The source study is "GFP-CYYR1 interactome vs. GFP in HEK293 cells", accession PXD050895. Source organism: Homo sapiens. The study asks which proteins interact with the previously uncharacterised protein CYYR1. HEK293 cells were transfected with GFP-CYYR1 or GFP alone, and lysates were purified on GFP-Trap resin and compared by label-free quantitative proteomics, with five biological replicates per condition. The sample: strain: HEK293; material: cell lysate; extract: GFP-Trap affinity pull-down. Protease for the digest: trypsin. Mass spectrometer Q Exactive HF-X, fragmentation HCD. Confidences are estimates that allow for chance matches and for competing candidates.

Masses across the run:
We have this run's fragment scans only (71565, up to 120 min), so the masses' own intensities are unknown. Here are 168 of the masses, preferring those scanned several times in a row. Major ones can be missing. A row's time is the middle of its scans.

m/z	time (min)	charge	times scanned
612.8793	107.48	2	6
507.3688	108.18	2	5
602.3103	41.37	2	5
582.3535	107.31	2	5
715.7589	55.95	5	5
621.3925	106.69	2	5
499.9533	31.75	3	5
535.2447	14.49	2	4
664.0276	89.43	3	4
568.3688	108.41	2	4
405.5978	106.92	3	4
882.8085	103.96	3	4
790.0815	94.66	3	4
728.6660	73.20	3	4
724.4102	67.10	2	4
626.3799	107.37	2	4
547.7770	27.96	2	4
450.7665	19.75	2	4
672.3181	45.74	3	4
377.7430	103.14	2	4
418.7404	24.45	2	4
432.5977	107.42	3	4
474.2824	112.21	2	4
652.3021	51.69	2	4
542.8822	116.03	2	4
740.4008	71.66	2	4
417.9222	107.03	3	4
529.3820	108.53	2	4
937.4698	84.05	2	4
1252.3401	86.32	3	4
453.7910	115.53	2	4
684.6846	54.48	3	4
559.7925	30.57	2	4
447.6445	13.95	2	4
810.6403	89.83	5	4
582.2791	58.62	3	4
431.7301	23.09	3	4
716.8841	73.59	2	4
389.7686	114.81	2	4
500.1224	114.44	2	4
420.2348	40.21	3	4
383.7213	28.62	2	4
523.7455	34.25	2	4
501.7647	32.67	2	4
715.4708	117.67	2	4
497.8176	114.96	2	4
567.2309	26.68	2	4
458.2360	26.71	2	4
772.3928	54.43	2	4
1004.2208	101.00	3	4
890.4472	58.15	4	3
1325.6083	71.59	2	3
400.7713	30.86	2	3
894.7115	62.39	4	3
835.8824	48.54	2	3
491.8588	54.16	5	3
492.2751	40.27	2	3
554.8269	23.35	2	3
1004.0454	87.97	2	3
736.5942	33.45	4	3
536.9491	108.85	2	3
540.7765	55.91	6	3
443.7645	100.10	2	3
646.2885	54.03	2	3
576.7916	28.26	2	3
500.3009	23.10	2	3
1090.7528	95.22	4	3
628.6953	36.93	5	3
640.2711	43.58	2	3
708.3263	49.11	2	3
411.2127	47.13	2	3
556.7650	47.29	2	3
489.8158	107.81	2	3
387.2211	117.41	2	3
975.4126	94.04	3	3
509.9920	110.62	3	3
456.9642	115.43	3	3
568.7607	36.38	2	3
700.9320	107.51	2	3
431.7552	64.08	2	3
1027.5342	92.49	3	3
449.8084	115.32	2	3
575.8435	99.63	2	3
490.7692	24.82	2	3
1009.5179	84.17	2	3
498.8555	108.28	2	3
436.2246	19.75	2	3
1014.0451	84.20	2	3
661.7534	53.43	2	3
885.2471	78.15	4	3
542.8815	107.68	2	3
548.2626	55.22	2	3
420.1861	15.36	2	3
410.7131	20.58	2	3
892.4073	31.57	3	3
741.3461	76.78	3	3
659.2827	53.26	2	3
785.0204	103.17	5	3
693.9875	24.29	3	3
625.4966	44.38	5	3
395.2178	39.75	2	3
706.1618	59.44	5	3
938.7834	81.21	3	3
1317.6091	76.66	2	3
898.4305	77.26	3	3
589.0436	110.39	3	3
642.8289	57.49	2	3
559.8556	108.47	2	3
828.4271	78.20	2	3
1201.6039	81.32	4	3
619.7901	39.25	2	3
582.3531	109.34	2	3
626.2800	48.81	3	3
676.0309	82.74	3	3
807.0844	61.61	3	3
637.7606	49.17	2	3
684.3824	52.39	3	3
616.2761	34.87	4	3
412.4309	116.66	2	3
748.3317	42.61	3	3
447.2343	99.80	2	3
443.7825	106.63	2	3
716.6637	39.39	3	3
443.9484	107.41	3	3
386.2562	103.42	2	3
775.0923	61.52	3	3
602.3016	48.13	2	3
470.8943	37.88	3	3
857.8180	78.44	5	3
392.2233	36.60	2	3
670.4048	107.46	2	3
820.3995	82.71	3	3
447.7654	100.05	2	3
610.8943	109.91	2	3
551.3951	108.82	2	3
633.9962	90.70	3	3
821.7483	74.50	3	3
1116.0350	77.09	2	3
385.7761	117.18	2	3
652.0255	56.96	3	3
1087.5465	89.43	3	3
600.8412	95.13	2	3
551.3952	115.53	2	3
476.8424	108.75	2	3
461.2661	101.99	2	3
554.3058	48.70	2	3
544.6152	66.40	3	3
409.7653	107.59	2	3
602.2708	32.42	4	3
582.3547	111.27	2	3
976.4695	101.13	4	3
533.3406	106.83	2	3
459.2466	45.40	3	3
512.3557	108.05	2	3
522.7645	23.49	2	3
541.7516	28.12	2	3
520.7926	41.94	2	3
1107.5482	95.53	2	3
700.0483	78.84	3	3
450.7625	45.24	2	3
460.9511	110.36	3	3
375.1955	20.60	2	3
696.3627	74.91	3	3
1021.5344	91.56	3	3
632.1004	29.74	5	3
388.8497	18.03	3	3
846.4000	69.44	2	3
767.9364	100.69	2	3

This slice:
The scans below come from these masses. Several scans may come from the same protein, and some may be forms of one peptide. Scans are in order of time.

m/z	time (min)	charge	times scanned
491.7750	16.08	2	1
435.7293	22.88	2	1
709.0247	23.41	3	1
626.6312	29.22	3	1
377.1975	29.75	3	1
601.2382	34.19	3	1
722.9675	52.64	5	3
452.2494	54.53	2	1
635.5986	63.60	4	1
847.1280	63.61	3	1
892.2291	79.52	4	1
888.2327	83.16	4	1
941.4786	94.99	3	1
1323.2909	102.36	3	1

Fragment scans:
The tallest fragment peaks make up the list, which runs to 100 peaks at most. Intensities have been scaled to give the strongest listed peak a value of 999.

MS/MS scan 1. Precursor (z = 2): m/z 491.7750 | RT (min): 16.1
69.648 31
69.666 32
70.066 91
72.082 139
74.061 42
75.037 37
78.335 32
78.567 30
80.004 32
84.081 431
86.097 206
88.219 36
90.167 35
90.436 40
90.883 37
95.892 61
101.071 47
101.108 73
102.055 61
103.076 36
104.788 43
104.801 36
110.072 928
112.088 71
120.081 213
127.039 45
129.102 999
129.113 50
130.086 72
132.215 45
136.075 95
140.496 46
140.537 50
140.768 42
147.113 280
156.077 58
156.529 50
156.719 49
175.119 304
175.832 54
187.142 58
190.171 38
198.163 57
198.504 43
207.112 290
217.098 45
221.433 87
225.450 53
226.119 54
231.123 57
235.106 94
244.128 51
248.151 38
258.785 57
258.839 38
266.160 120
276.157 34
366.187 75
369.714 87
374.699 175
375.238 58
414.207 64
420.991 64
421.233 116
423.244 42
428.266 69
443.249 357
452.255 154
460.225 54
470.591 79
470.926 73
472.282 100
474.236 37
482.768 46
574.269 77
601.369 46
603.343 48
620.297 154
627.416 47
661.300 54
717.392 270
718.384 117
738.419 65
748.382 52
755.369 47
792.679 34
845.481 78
Putative peptide: HKNLDTVR
Posterior probability: 90%
Peak annotations: y1 +R at 175.12 | y3 +TV at 375.24 | y5 +LD at 603.34 | y6 +N at 717.39 | y7 +K at 845.48 | y7 2+ at 423.24 | b2 +HK at 266.16 | b2-H2O at 248.15 | p-H2O 2+ at 482.77 | imm. V at 72.08 | imm. T at 74.06 | imm. K-NH3 at 84.08 | imm. L/I at 86.10 | imm. K at 101.11 | imm. H at 110.07 | imm. R-NH3 at 112.09 | imm. R at 129.11

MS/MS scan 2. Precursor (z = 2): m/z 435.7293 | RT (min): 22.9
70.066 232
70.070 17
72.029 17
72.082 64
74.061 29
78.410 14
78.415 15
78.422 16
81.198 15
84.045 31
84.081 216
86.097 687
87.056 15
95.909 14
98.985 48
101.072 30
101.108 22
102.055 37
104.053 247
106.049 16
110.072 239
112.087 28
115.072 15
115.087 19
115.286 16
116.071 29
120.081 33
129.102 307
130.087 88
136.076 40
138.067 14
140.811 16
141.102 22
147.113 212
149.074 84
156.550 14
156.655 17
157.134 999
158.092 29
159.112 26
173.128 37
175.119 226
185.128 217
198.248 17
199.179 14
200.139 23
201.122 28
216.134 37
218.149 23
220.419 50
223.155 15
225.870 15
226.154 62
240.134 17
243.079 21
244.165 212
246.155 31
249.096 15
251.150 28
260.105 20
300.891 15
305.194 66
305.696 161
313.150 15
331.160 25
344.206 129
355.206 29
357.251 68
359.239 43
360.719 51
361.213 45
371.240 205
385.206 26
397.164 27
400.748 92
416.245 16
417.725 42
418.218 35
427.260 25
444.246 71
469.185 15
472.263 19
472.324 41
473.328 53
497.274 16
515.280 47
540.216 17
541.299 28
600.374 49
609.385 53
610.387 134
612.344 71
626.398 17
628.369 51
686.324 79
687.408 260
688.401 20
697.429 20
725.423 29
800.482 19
Putative peptide: AICLDHAK
Posterior probability: 85%
Peak annotations: y1 +K at 147.11 | y2 +A at 218.15 | y3 +H at 355.21 | y6 +CLD at 686.32 | b2 +AI at 185.13 | y1-H2O at 129.10 | y1-NH3 at 130.09 | y2-H2O at 200.14 | y2-NH3 at 201.12 | a2 at 157.13 | int(CLDH) at 469.19 | imm. K-NH3 at 84.08 | imm. L/I at 86.10 | imm. K at 101.11 | imm. H at 110.07
Likely also present: MQHLIAR (2+, m/z 434.74): y1 at 175.12 | y2 at 246.16 | b2 at 260.11 | y3 at 359.24 | b3 at 397.16 | y4 at 472.32 | y5 at 609.39

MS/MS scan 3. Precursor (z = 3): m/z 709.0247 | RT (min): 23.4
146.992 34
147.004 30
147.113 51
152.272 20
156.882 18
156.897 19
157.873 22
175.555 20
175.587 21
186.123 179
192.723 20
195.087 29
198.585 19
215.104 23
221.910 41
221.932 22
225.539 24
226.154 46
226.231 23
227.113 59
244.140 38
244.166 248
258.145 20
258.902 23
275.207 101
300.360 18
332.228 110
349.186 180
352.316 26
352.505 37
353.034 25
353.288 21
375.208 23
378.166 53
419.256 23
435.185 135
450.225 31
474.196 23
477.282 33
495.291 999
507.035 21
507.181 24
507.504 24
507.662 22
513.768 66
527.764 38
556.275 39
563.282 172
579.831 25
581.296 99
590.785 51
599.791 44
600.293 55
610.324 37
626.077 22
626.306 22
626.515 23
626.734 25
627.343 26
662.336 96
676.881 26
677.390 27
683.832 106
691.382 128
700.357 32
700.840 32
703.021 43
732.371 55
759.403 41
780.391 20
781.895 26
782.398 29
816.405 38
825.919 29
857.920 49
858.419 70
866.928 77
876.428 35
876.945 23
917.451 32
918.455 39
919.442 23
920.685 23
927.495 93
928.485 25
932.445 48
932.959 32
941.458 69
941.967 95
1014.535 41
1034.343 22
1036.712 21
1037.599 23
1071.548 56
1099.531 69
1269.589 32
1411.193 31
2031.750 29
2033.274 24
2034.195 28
Putative peptide: SRPPSHPSAHGSPAPVSTMPK
Posterior probability: 99%
Peak annotations: y1 +K at 147.11 | y2 +P at 244.17 | y3 +M at 375.21 | y5 +ST at 563.28 | y9 at 927.50 | y10 +S at 1014.54 | y11 +G at 1071.55 | b2 +SR at 244.14 | b6 at 662.34 | b7 +P at 759.40 | b9 +SA at 917.45 | b10 2+ +H at 527.76 | b11 2+ +G at 556.28 | b12 2+ +S at 599.79 | b14 2+ +PA at 683.83 | b15 2+ +P at 732.37 | b16 2+ +V at 781.90 | b19 2+ +STM at 941.46 | y2-H2O at 226.15 | b2-NH3 at 227.11 | b9-H2O 2+ at 450.23 | b12-H2O 2+ at 590.79 | b17-H2O 2+ at 816.41 | b18-H2O 2+ at 866.93 | b19-H2O 2+ at 932.45 | p-H2O 3+ at 703.02 | b12 2+ M+1 at 600.29 | b16 2+ M+1 at 782.40 | b19 2+ M+1 at 941.97

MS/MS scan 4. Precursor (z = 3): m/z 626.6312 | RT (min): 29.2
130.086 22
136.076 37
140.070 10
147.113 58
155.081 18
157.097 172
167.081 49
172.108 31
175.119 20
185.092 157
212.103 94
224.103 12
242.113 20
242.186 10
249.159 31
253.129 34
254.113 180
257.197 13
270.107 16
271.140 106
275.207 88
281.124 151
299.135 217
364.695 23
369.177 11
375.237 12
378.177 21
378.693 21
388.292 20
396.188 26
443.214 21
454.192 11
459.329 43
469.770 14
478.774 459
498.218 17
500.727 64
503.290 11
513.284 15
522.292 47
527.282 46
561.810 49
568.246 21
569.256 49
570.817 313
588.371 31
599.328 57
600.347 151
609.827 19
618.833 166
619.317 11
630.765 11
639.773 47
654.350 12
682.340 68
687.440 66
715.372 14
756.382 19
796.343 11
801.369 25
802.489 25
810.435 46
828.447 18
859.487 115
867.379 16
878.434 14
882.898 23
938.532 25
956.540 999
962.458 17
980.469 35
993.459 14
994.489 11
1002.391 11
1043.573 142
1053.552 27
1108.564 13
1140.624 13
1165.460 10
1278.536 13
Putative peptide: LYARDHEDYDPQTVR
Posterior probability: 90%
Peak annotations: y1 +R at 175.12 | y3 +TV at 375.24 | y4 +Q at 503.29 | y5 +P at 600.35 | y6 +D at 715.37 | y7 +Y at 878.43 | y8 +D at 993.46 | y13 2+ at 801.37 | y14 2+ +Y at 882.90 | b5 at 619.32 | b6 +H at 756.38 | b6 2+ at 378.69 | b7 2+ +E at 443.21 | b8 2+ +D at 500.73 | b10 +YD at 1278.54 | b10 2+ at 639.77 | b10-H2O 2+ at 630.77 | a2 at 249.16 | imm. Y at 136.08

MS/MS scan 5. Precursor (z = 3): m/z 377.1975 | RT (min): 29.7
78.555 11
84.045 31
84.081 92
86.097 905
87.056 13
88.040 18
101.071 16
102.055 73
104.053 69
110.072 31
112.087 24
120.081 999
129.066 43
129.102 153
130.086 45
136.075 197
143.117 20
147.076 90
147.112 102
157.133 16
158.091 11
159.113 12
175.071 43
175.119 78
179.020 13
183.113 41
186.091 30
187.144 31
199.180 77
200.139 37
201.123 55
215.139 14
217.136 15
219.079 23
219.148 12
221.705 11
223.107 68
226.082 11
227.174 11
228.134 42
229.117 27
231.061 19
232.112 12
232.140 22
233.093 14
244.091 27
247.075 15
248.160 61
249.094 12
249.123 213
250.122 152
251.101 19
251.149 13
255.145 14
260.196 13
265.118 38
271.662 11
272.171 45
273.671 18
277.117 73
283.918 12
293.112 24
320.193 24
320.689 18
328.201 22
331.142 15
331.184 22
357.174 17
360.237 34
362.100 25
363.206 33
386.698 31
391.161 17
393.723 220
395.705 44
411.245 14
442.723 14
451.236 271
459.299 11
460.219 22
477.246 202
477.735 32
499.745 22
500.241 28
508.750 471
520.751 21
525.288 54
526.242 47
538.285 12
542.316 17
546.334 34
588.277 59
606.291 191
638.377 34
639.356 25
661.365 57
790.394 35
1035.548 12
Putative peptide: LDDMINRPR
Posterior probability: 99%
Peak annotations: y1 +R at 175.12 | y2 +P at 272.17 | y4 +NR at 542.32 | y4 2+ at 271.66 | y5 2+ +I at 328.20 | y6 2+ +M at 393.72 | y7 2+ +D at 451.24 | y8 2+ +D at 508.75 | b2 +LD at 229.12 | b5 +DMI at 588.28 | y1-NH3 at 158.09 | y2-NH3 at 255.15 | y3-NH3 at 411.25 | y4-NH3 at 525.29 | y5-NH3 at 638.38 | y7-NH3 2+ at 442.72 | y8-H2O 2+ at 499.75 | y8-NH3 2+ at 500.24 | a2 at 201.12 | int(DDM) at 362.10 | imm. L/I at 86.10 | imm. N at 87.06 | imm. D at 88.04 | imm. M at 104.05 | imm. R-NH3 at 112.09

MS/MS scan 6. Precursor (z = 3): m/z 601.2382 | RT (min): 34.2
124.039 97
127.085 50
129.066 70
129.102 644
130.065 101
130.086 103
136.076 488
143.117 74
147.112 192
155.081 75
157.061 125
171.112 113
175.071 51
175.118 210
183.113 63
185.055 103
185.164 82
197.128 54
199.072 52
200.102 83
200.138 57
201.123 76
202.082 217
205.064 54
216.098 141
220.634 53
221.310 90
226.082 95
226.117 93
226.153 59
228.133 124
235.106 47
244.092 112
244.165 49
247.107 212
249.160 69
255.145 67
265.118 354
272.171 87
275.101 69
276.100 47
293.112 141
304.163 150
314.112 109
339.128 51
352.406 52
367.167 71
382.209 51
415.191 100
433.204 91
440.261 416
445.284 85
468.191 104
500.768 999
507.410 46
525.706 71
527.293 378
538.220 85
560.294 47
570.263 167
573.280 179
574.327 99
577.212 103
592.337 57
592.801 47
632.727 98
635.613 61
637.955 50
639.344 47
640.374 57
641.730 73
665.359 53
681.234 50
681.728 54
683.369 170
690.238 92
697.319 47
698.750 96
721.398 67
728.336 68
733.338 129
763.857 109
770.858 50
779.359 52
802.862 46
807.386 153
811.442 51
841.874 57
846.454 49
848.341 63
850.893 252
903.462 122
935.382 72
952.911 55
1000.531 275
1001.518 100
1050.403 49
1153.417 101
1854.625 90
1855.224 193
Putative peptide: EYINECDSDYHEER
Posterior probability: 99%
Peak annotations: y1 +R at 175.12 | y2 +E at 304.16 | y3 +E at 433.20 | y4 +H at 570.26 | y5 +Y at 733.34 | y5 2+ at 367.17 | y6 +D at 848.34 | y7 +S at 935.38 | y7 2+ at 468.19 | y8 +D at 1050.40 | y8 2+ at 525.71 | y9 +C at 1153.42 | y9 2+ at 577.21 | y10 2+ +E at 641.73 | y11 2+ +N at 698.75 | b2 +EY at 293.11 | y3-H2O at 415.19 | y10-H2O 2+ at 632.73 | y11-NH3 2+ at 690.24 | b2-H2O at 275.10 | a2 at 265.12 | imm. Y at 136.08
Likely also present: LGGPKETPPNGNLSPAPR (3+, m/z 601.32): b2 at 171.11 | b3 at 228.13 | y2 at 272.17 | y4 at 440.26 | y5 at 527.29 | y6 at 640.37 | b7 at 683.37 | y8 at 811.44

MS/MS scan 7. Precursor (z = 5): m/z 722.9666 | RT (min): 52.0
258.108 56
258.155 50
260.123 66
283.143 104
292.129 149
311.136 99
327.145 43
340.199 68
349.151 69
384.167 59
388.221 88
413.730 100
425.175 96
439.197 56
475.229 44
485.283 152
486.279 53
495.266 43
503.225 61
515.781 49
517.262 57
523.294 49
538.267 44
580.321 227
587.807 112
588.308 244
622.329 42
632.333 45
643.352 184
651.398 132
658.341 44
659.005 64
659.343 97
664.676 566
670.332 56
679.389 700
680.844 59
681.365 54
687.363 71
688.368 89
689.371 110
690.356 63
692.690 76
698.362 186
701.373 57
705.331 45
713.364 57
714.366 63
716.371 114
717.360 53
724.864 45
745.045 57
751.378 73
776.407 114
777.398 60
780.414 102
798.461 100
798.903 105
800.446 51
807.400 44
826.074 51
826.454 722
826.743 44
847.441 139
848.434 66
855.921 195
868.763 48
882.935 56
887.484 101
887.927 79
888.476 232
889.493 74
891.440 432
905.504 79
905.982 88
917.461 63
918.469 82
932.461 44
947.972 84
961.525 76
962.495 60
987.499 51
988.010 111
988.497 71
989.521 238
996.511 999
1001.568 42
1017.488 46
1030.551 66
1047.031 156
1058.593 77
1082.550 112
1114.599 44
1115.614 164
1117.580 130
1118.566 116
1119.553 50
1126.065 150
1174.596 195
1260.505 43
Putative peptide: no peptide assigned

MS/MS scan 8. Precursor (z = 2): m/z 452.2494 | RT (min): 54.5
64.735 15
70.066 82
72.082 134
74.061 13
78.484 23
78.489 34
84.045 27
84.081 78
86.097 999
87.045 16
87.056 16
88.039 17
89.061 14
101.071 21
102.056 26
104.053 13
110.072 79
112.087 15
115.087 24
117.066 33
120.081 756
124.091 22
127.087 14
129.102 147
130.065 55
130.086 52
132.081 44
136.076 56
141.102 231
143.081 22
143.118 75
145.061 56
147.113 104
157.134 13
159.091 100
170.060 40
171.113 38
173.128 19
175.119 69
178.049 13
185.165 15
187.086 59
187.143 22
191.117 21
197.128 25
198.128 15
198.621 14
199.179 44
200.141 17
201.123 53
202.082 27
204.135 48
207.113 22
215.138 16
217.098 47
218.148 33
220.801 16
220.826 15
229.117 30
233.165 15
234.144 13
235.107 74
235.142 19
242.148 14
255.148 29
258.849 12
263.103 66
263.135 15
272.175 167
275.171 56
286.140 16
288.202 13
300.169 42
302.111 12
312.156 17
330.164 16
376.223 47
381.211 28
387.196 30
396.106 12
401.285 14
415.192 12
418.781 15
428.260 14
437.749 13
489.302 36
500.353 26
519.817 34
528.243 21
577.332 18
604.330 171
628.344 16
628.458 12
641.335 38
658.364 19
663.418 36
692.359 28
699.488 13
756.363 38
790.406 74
Putative peptide: LWDLTAGK
Posterior probability: 99%
Peak annotations: y1 +K at 147.11 | y2 +G at 204.14 | y3 +A at 275.17 | y4 +T at 376.22 | y5 +L at 489.30 | y6 +D at 604.33 | y7 +W at 790.41 | b2 +LW at 300.17 | b3 +D at 415.19 | y1-H2O at 129.10 | y1-NH3 at 130.09 | a2 at 272.18 | int(DLT-H2O) at 312.16 | int(DLT) at 330.16 | imm. T at 74.06 | imm. K-NH3 at 84.08 | imm. L/I at 86.10 | imm. D at 88.04 | imm. W at 159.09
Likely also present: AAVYVLIR (2+, m/z 452.78): b2 at 143.08 | y1 at 175.12 | b3 at 242.15 | y2 at 288.20 | y3 at 401.29 | y4 at 500.35 | y5 at 663.42

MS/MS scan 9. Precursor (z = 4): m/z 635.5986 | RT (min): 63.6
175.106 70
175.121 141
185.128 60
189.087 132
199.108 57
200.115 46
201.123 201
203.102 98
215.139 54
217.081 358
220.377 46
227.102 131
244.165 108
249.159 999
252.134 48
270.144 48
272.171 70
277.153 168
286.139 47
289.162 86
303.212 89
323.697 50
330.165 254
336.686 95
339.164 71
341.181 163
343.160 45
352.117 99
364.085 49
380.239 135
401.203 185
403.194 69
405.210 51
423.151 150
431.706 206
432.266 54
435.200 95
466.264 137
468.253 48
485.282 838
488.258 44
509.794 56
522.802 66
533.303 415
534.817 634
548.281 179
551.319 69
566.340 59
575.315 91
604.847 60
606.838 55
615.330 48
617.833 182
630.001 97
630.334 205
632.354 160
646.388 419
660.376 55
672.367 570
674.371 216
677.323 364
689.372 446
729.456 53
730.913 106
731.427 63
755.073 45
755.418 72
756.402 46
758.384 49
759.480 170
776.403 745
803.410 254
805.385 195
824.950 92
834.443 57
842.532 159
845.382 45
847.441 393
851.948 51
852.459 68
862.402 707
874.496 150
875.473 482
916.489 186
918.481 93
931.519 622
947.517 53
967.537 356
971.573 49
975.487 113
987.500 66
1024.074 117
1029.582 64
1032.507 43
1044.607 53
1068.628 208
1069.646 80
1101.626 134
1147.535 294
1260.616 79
Putative peptide: YISELAITTRPHQIIMPSAIER
Posterior probability: 99%
Peak annotations: y1 +R at 175.12 | y5 at 575.32 | y6 +P at 672.37 | y6 2+ at 336.69 | y7 +M at 803.41 | y8 +I at 916.49 | y9 +I at 1029.58 | y14 2+ at 824.95 | y15 2+ +T at 875.47 | y17 2+ +AI at 967.54 | y18 2+ +L at 1024.07 | y20 3+ +SE at 755.07 | b2 +YI at 277.15 | a2 at 249.16 | int(ISE) at 330.17 | int(SELA) at 401.20
Likely also present: RYDLEQGLGDLLTERK (3+, m/z 636.00): y2 at 303.21 | b3 at 435.20 | y4 at 533.30 | b4 at 548.28 | y5 at 646.39 | b5 at 677.32 | b6 at 805.39 | b7 at 862.40 | y7 at 874.50 | y8 at 931.52 | b8 at 975.49 | b9 at 1032.51 | y9 at 1044.61 | y10 at 1101.63 | b10 at 1147.54 | b11 at 1260.62

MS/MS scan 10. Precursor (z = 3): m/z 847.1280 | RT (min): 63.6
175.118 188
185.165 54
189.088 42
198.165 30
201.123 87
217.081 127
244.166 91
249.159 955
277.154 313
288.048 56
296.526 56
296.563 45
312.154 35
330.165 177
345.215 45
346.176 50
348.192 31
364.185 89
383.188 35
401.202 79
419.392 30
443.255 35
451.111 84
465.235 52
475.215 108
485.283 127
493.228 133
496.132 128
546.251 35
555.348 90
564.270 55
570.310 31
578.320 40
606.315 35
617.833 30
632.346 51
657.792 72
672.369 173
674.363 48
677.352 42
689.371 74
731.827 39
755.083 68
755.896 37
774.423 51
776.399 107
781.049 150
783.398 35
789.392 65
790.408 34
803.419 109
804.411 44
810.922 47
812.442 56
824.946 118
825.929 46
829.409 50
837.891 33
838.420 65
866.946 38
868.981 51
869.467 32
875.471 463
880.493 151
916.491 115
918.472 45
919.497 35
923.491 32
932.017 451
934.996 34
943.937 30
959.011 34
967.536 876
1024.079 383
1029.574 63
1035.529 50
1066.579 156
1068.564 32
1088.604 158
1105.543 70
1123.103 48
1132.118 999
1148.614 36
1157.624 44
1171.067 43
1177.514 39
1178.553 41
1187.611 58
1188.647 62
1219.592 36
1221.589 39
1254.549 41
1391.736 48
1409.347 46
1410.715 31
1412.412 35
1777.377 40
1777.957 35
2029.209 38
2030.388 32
The same neutral mass as scan 9, at another charge and at about the same time. The peaks in common include that scan's y6, y7, y8, y9, y14 2+, y15 2+, y17 2+ and y18 2+.
Putative peptide: YISELAITTRPHQIIMPSAIER
Posterior probability: 99%
Peak annotations: y1 +R at 175.12 | y6 at 672.37 | y7 +M at 803.42 | y8 +I at 916.49 | y9 +I at 1029.57 | y10 +Q at 1157.62 | y12 +PH at 1391.74 | y13 2+ +R at 774.42 | y14 2+ +T at 824.95 | y15 2+ +T at 875.47 | y16 2+ +I at 932.02 | y17 2+ +A at 967.54 | y18 2+ +L at 1024.08 | y19 2+ +E at 1088.60 | y20 2+ +S at 1132.12 | y21 2+ +I at 1188.65 | b2 +YI at 277.15 | b3 +S at 364.19 | b4 +E at 493.23 | b5 +L at 606.32 | b6 +A at 677.35 | b10 at 1148.61 | b13 2+ +PHQ at 755.90 | b14 2+ +I at 812.44 | b15 2+ +I at 868.98 | y10-H2O 2+ at 570.31 | y15-NH3 2+ at 866.95 | y16-NH3 2+ at 923.49 | y17-NH3 2+ at 959.01 | y20-H2O 2+ at 1123.10 | b3-H2O at 346.18 | b4-H2O at 475.22 | a2 at 249.16 | a4 at 465.24 | a5 at 578.32 | int(SE-CO) at 189.09 | int(IS) at 201.12 | int(SE) at 217.08 | int(ISE-H2O) at 312.15 | int(ISE) at 330.17 | int(SELA) at 401.20

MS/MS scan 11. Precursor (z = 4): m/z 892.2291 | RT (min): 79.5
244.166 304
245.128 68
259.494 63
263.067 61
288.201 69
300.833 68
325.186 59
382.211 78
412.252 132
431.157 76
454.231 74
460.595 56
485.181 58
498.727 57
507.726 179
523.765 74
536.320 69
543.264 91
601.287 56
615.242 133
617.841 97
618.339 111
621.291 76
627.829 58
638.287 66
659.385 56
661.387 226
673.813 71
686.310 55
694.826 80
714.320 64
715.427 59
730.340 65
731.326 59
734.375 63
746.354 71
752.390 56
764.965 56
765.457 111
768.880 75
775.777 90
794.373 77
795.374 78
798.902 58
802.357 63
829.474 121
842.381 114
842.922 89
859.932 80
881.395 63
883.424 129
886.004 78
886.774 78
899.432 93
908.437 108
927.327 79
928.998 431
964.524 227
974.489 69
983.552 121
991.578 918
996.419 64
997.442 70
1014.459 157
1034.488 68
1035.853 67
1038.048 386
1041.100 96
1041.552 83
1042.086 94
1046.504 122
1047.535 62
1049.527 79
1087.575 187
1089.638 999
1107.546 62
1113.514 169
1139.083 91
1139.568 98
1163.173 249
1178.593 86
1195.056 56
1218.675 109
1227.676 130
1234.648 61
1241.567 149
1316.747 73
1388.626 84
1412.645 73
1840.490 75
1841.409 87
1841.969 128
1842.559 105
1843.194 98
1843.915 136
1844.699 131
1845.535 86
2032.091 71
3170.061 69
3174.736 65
Putative peptide: EAAKPSPAM(ox)DVQFPVPNLEVLPRPPVVASTPAPK
Posterior probability: 90%
Peak annotations: y2 +PK at 244.17 | y4 +PA at 412.25 | y13 at 1316.75 | y14 2+ +L at 715.43 | y15 2+ +V at 764.97 | y16 2+ +E at 829.47 | y19 2+ +PNL at 991.58 | y19 3+ at 661.39 | y20 2+ +V at 1041.10 | y21 2+ +P at 1089.64 | y22 2+ +F at 1163.17 | y22 3+ at 775.78 | b8 at 752.39 | b9 +M(ox) at 899.43 | b10 +D at 1014.46 | b10 2+ at 507.73 | b11 +V at 1113.51 | b12 +Q at 1241.57 | b12 2+ at 621.29 | b13 +F at 1388.63 | b13 2+ at 694.83 | y23-NH3 2+ at 1218.68 | b4-H2O at 382.21 | b8-H2O at 734.38 | b10-NH3 at 997.44 | b10-H2O 2+ at 498.73 | b11-CH4SO at 1049.53 | b13-NH3 2+ at 686.31 | int(FP) at 245.13 | int(M(ox)D) at 263.07 | int(PNL) at 325.19 | int(PAM(ox)D) at 431.16 | int(PNLE) at 454.23 | int(PSPAM(ox)D) at 615.24

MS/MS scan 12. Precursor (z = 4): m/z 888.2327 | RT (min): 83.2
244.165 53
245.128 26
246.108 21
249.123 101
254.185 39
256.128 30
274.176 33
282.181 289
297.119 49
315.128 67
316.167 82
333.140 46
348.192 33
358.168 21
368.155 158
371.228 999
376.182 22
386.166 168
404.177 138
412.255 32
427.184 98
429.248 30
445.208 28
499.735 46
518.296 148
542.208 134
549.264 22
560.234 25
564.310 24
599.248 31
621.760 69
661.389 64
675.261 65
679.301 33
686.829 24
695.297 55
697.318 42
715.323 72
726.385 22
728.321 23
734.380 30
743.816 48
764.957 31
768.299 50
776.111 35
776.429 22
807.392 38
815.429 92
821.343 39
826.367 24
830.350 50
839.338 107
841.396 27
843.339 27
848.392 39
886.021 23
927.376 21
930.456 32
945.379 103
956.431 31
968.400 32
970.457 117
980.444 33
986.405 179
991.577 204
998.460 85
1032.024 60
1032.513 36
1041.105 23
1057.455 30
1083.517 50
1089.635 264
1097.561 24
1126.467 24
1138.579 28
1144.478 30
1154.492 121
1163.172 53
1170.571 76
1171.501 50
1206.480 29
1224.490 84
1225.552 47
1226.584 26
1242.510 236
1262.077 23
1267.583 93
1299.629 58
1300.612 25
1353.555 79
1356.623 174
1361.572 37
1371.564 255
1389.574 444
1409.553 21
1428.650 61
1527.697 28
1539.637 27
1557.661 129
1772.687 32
Against scan 11, the neutral mass is about 15.99 Da lighter. The peaks in common include scan 11's y2, y4, y15 2+, y19 2+, y19 3+, y20 2+, y21 2+ and y22 2+. Shifted by that mass, divided by the ion's charge: scan 11's b10 to 998.46, b10 2+ to 499.74, b13 2+ to 686.83.
Putative peptide: EAAKPSPAMDVQFPVPNLEVLPRPPVVASTPAPK
Posterior probability: 90%
Peak annotations: y2 +PK at 244.17 | y4 +PA at 412.26 | y15 2+ at 764.96 | y17 2+ +LE at 886.02 | y19 2+ +PN at 991.58 | y19 3+ at 661.39 | y20 2+ +V at 1041.11 | y21 2+ +P at 1089.64 | y22 2+ +F at 1163.17 | b10 at 998.46 | b10 2+ at 499.74 | b11 2+ +V at 549.26 | b13 2+ +QF at 686.83 | b8-H2O at 734.38 | b10-H2O at 980.44
Likely also present: TFVEESIYNEFLER (2+, m/z 888.43): b2 at 249.12 | b3 at 348.19 | y4 at 564.31 | y7 at 970.46 | y9 at 1170.57

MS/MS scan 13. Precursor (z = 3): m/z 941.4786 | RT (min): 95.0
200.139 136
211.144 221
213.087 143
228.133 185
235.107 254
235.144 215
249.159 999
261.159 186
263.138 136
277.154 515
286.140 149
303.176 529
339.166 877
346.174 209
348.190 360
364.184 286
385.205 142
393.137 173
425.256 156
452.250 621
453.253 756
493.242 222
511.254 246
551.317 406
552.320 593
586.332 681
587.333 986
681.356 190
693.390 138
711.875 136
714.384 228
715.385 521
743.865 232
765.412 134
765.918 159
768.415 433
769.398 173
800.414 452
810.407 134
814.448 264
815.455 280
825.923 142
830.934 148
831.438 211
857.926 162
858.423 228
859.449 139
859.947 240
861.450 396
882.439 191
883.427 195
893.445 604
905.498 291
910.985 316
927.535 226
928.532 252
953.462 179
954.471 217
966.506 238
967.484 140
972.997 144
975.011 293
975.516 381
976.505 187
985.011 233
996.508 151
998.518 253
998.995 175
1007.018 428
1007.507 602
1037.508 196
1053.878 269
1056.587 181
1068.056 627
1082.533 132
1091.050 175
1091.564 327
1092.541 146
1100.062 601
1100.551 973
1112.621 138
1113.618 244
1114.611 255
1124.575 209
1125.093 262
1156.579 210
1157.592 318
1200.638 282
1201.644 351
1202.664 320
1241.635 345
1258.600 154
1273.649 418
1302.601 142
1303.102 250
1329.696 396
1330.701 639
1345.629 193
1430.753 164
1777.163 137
Putative peptide: YISFLWQVADLGSSLNM(ox)PPLRDGAR
Posterior probability: 90%
Peak annotations: y3 +GAR at 303.18 | y14 2+ at 743.87 | y15 2+ +L at 800.41 | y16 2+ +D at 857.93 | y17 2+ +A at 893.45 | y19 2+ +QV at 1007.02 | y20 2+ +W at 1100.06 | y21 2+ +L at 1156.58 | y23 2+ +SF at 1273.65 | b2 +YI at 277.15 | b3 +S at 364.18 | b4 +F at 511.25 | b6 +LW at 810.41 | y10-H2O at 1124.58 | y14-CH4SO 2+ at 711.88 | y15-CH4SO 2+ at 768.42 | y16-CH4SO 2+ at 825.92 | y17-CH4SO 2+ at 861.45 | y19-CH4SO 2+ at 975.01 | y19-NH3 2+ at 998.52 | y20-H2O 2+ at 1091.05 | y23-CH4SO 2+ at 1241.64 | b3-H2O at 346.17 | b4-H2O at 493.24 | b9-NH3 at 1091.56 | a2 at 249.16 | int(VAD) at 286.14 | int(ISF) at 348.19 | y16 2+ M+1 at 858.42 | y19-CH4SO 2+ M+1 at 975.52

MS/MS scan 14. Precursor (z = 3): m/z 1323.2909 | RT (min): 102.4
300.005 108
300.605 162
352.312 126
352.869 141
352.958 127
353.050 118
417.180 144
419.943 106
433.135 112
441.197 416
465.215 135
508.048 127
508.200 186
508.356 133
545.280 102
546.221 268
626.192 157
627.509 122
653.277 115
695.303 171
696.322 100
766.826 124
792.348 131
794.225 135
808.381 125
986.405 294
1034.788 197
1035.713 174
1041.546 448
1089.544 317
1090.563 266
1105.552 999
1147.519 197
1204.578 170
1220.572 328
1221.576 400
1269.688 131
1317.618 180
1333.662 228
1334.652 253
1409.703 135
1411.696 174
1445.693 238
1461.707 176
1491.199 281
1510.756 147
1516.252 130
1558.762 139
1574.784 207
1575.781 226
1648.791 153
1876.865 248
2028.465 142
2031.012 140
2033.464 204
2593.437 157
Putative peptide: LMGDEPDLDPDIN(deam)KDFFESNVLQLDPSLLTENGM(ox)K selected as M+1
Posterior probability: 40%
Alternatives: LMGDEPDLDPDINKDFFESN(deam)VLQLDPSLLTENGM(ox)K selected as M+1 35%; LMGDEPDLDPDINKDFFESNVLQLDPSLLTENGM(ox)K selected as M+2 10%
Peak annotations (best match): y4 at 465.22 | y6 +TE at 695.30 | y7 +L at 808.38 | y10 +PSL at 1105.55 | y11 +D at 1220.57 | y12 +L at 1333.66 | y13 +Q at 1461.71 | y14 +L at 1574.78 | y26 2+ at 1491.20 | b4 at 417.18 | b5 +E at 546.22 | b9 at 986.41 | b23 2+ at 1317.62 | y10-CH4SO at 1041.55 | int(MGDE) at 433.14 | int(PDLD) at 441.20 | int(PDLDPD) at 653.28 | y11 M+1 at 1221.58 | y14 M+1 at 1575.78

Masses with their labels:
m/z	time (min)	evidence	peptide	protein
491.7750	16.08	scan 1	HKNLDTVR	KATNB1
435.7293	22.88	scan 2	AICLDHAK	USP9X
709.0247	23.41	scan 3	SRPPSHPSAHGSPAPVSTMPK	ATXN2
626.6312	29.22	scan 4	LYARDHEDYDPQTVR	USP9X
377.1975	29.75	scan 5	LDDMINRPR	USP9X (or a close relative)
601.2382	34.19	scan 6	EYINECDSDYHEER	USP9X
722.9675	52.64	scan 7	unknown	-
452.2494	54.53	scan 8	LWDLTAGK	KATNB1
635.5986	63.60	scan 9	YISELAITTRPHQIIMPSAIER	USP9X
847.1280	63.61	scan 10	YISELAITTRPHQIIMPSAIER	USP9X
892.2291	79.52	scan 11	EAAKPSPAM(ox)DVQFPVPNLEVLPRPPVVASTPAPK	KATNB1
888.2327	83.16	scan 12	EAAKPSPAMDVQFPVPNLEVLPRPPVVASTPAPK	KATNB1
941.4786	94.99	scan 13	YISFLWQVADLGSSLNM(ox)PPLRDGAR	USP9X
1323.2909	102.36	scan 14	LMGDEPDLDPDIN(deam)KDFFESNVLQLDPSLLTENGM(ox)K selected as M+1 (uncertain)	USP9X (or a close relative)

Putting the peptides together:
- Scans 1, 8, 11 and 12: 3 peptides of Katanin p80 WD40 repeat-containing subunit B1 (KATNB1, Q9BVA0). These scans cover residues 173-180, 416-449 and 506-513 of its 655 residues.
- Scans 2, 4, 5, 6, 9, 10, 13 and 14: 7 peptides of Ubiquitin carboxyl-terminal hydrolase 9X (USP9X, Q93008). These scans cover residues 75-83, 629-643, 704-738, 859-872, 1017-1041, 1059-1066 and 1968-1989 of its 2554 residues. 2 of the peptides could also come from a close relative.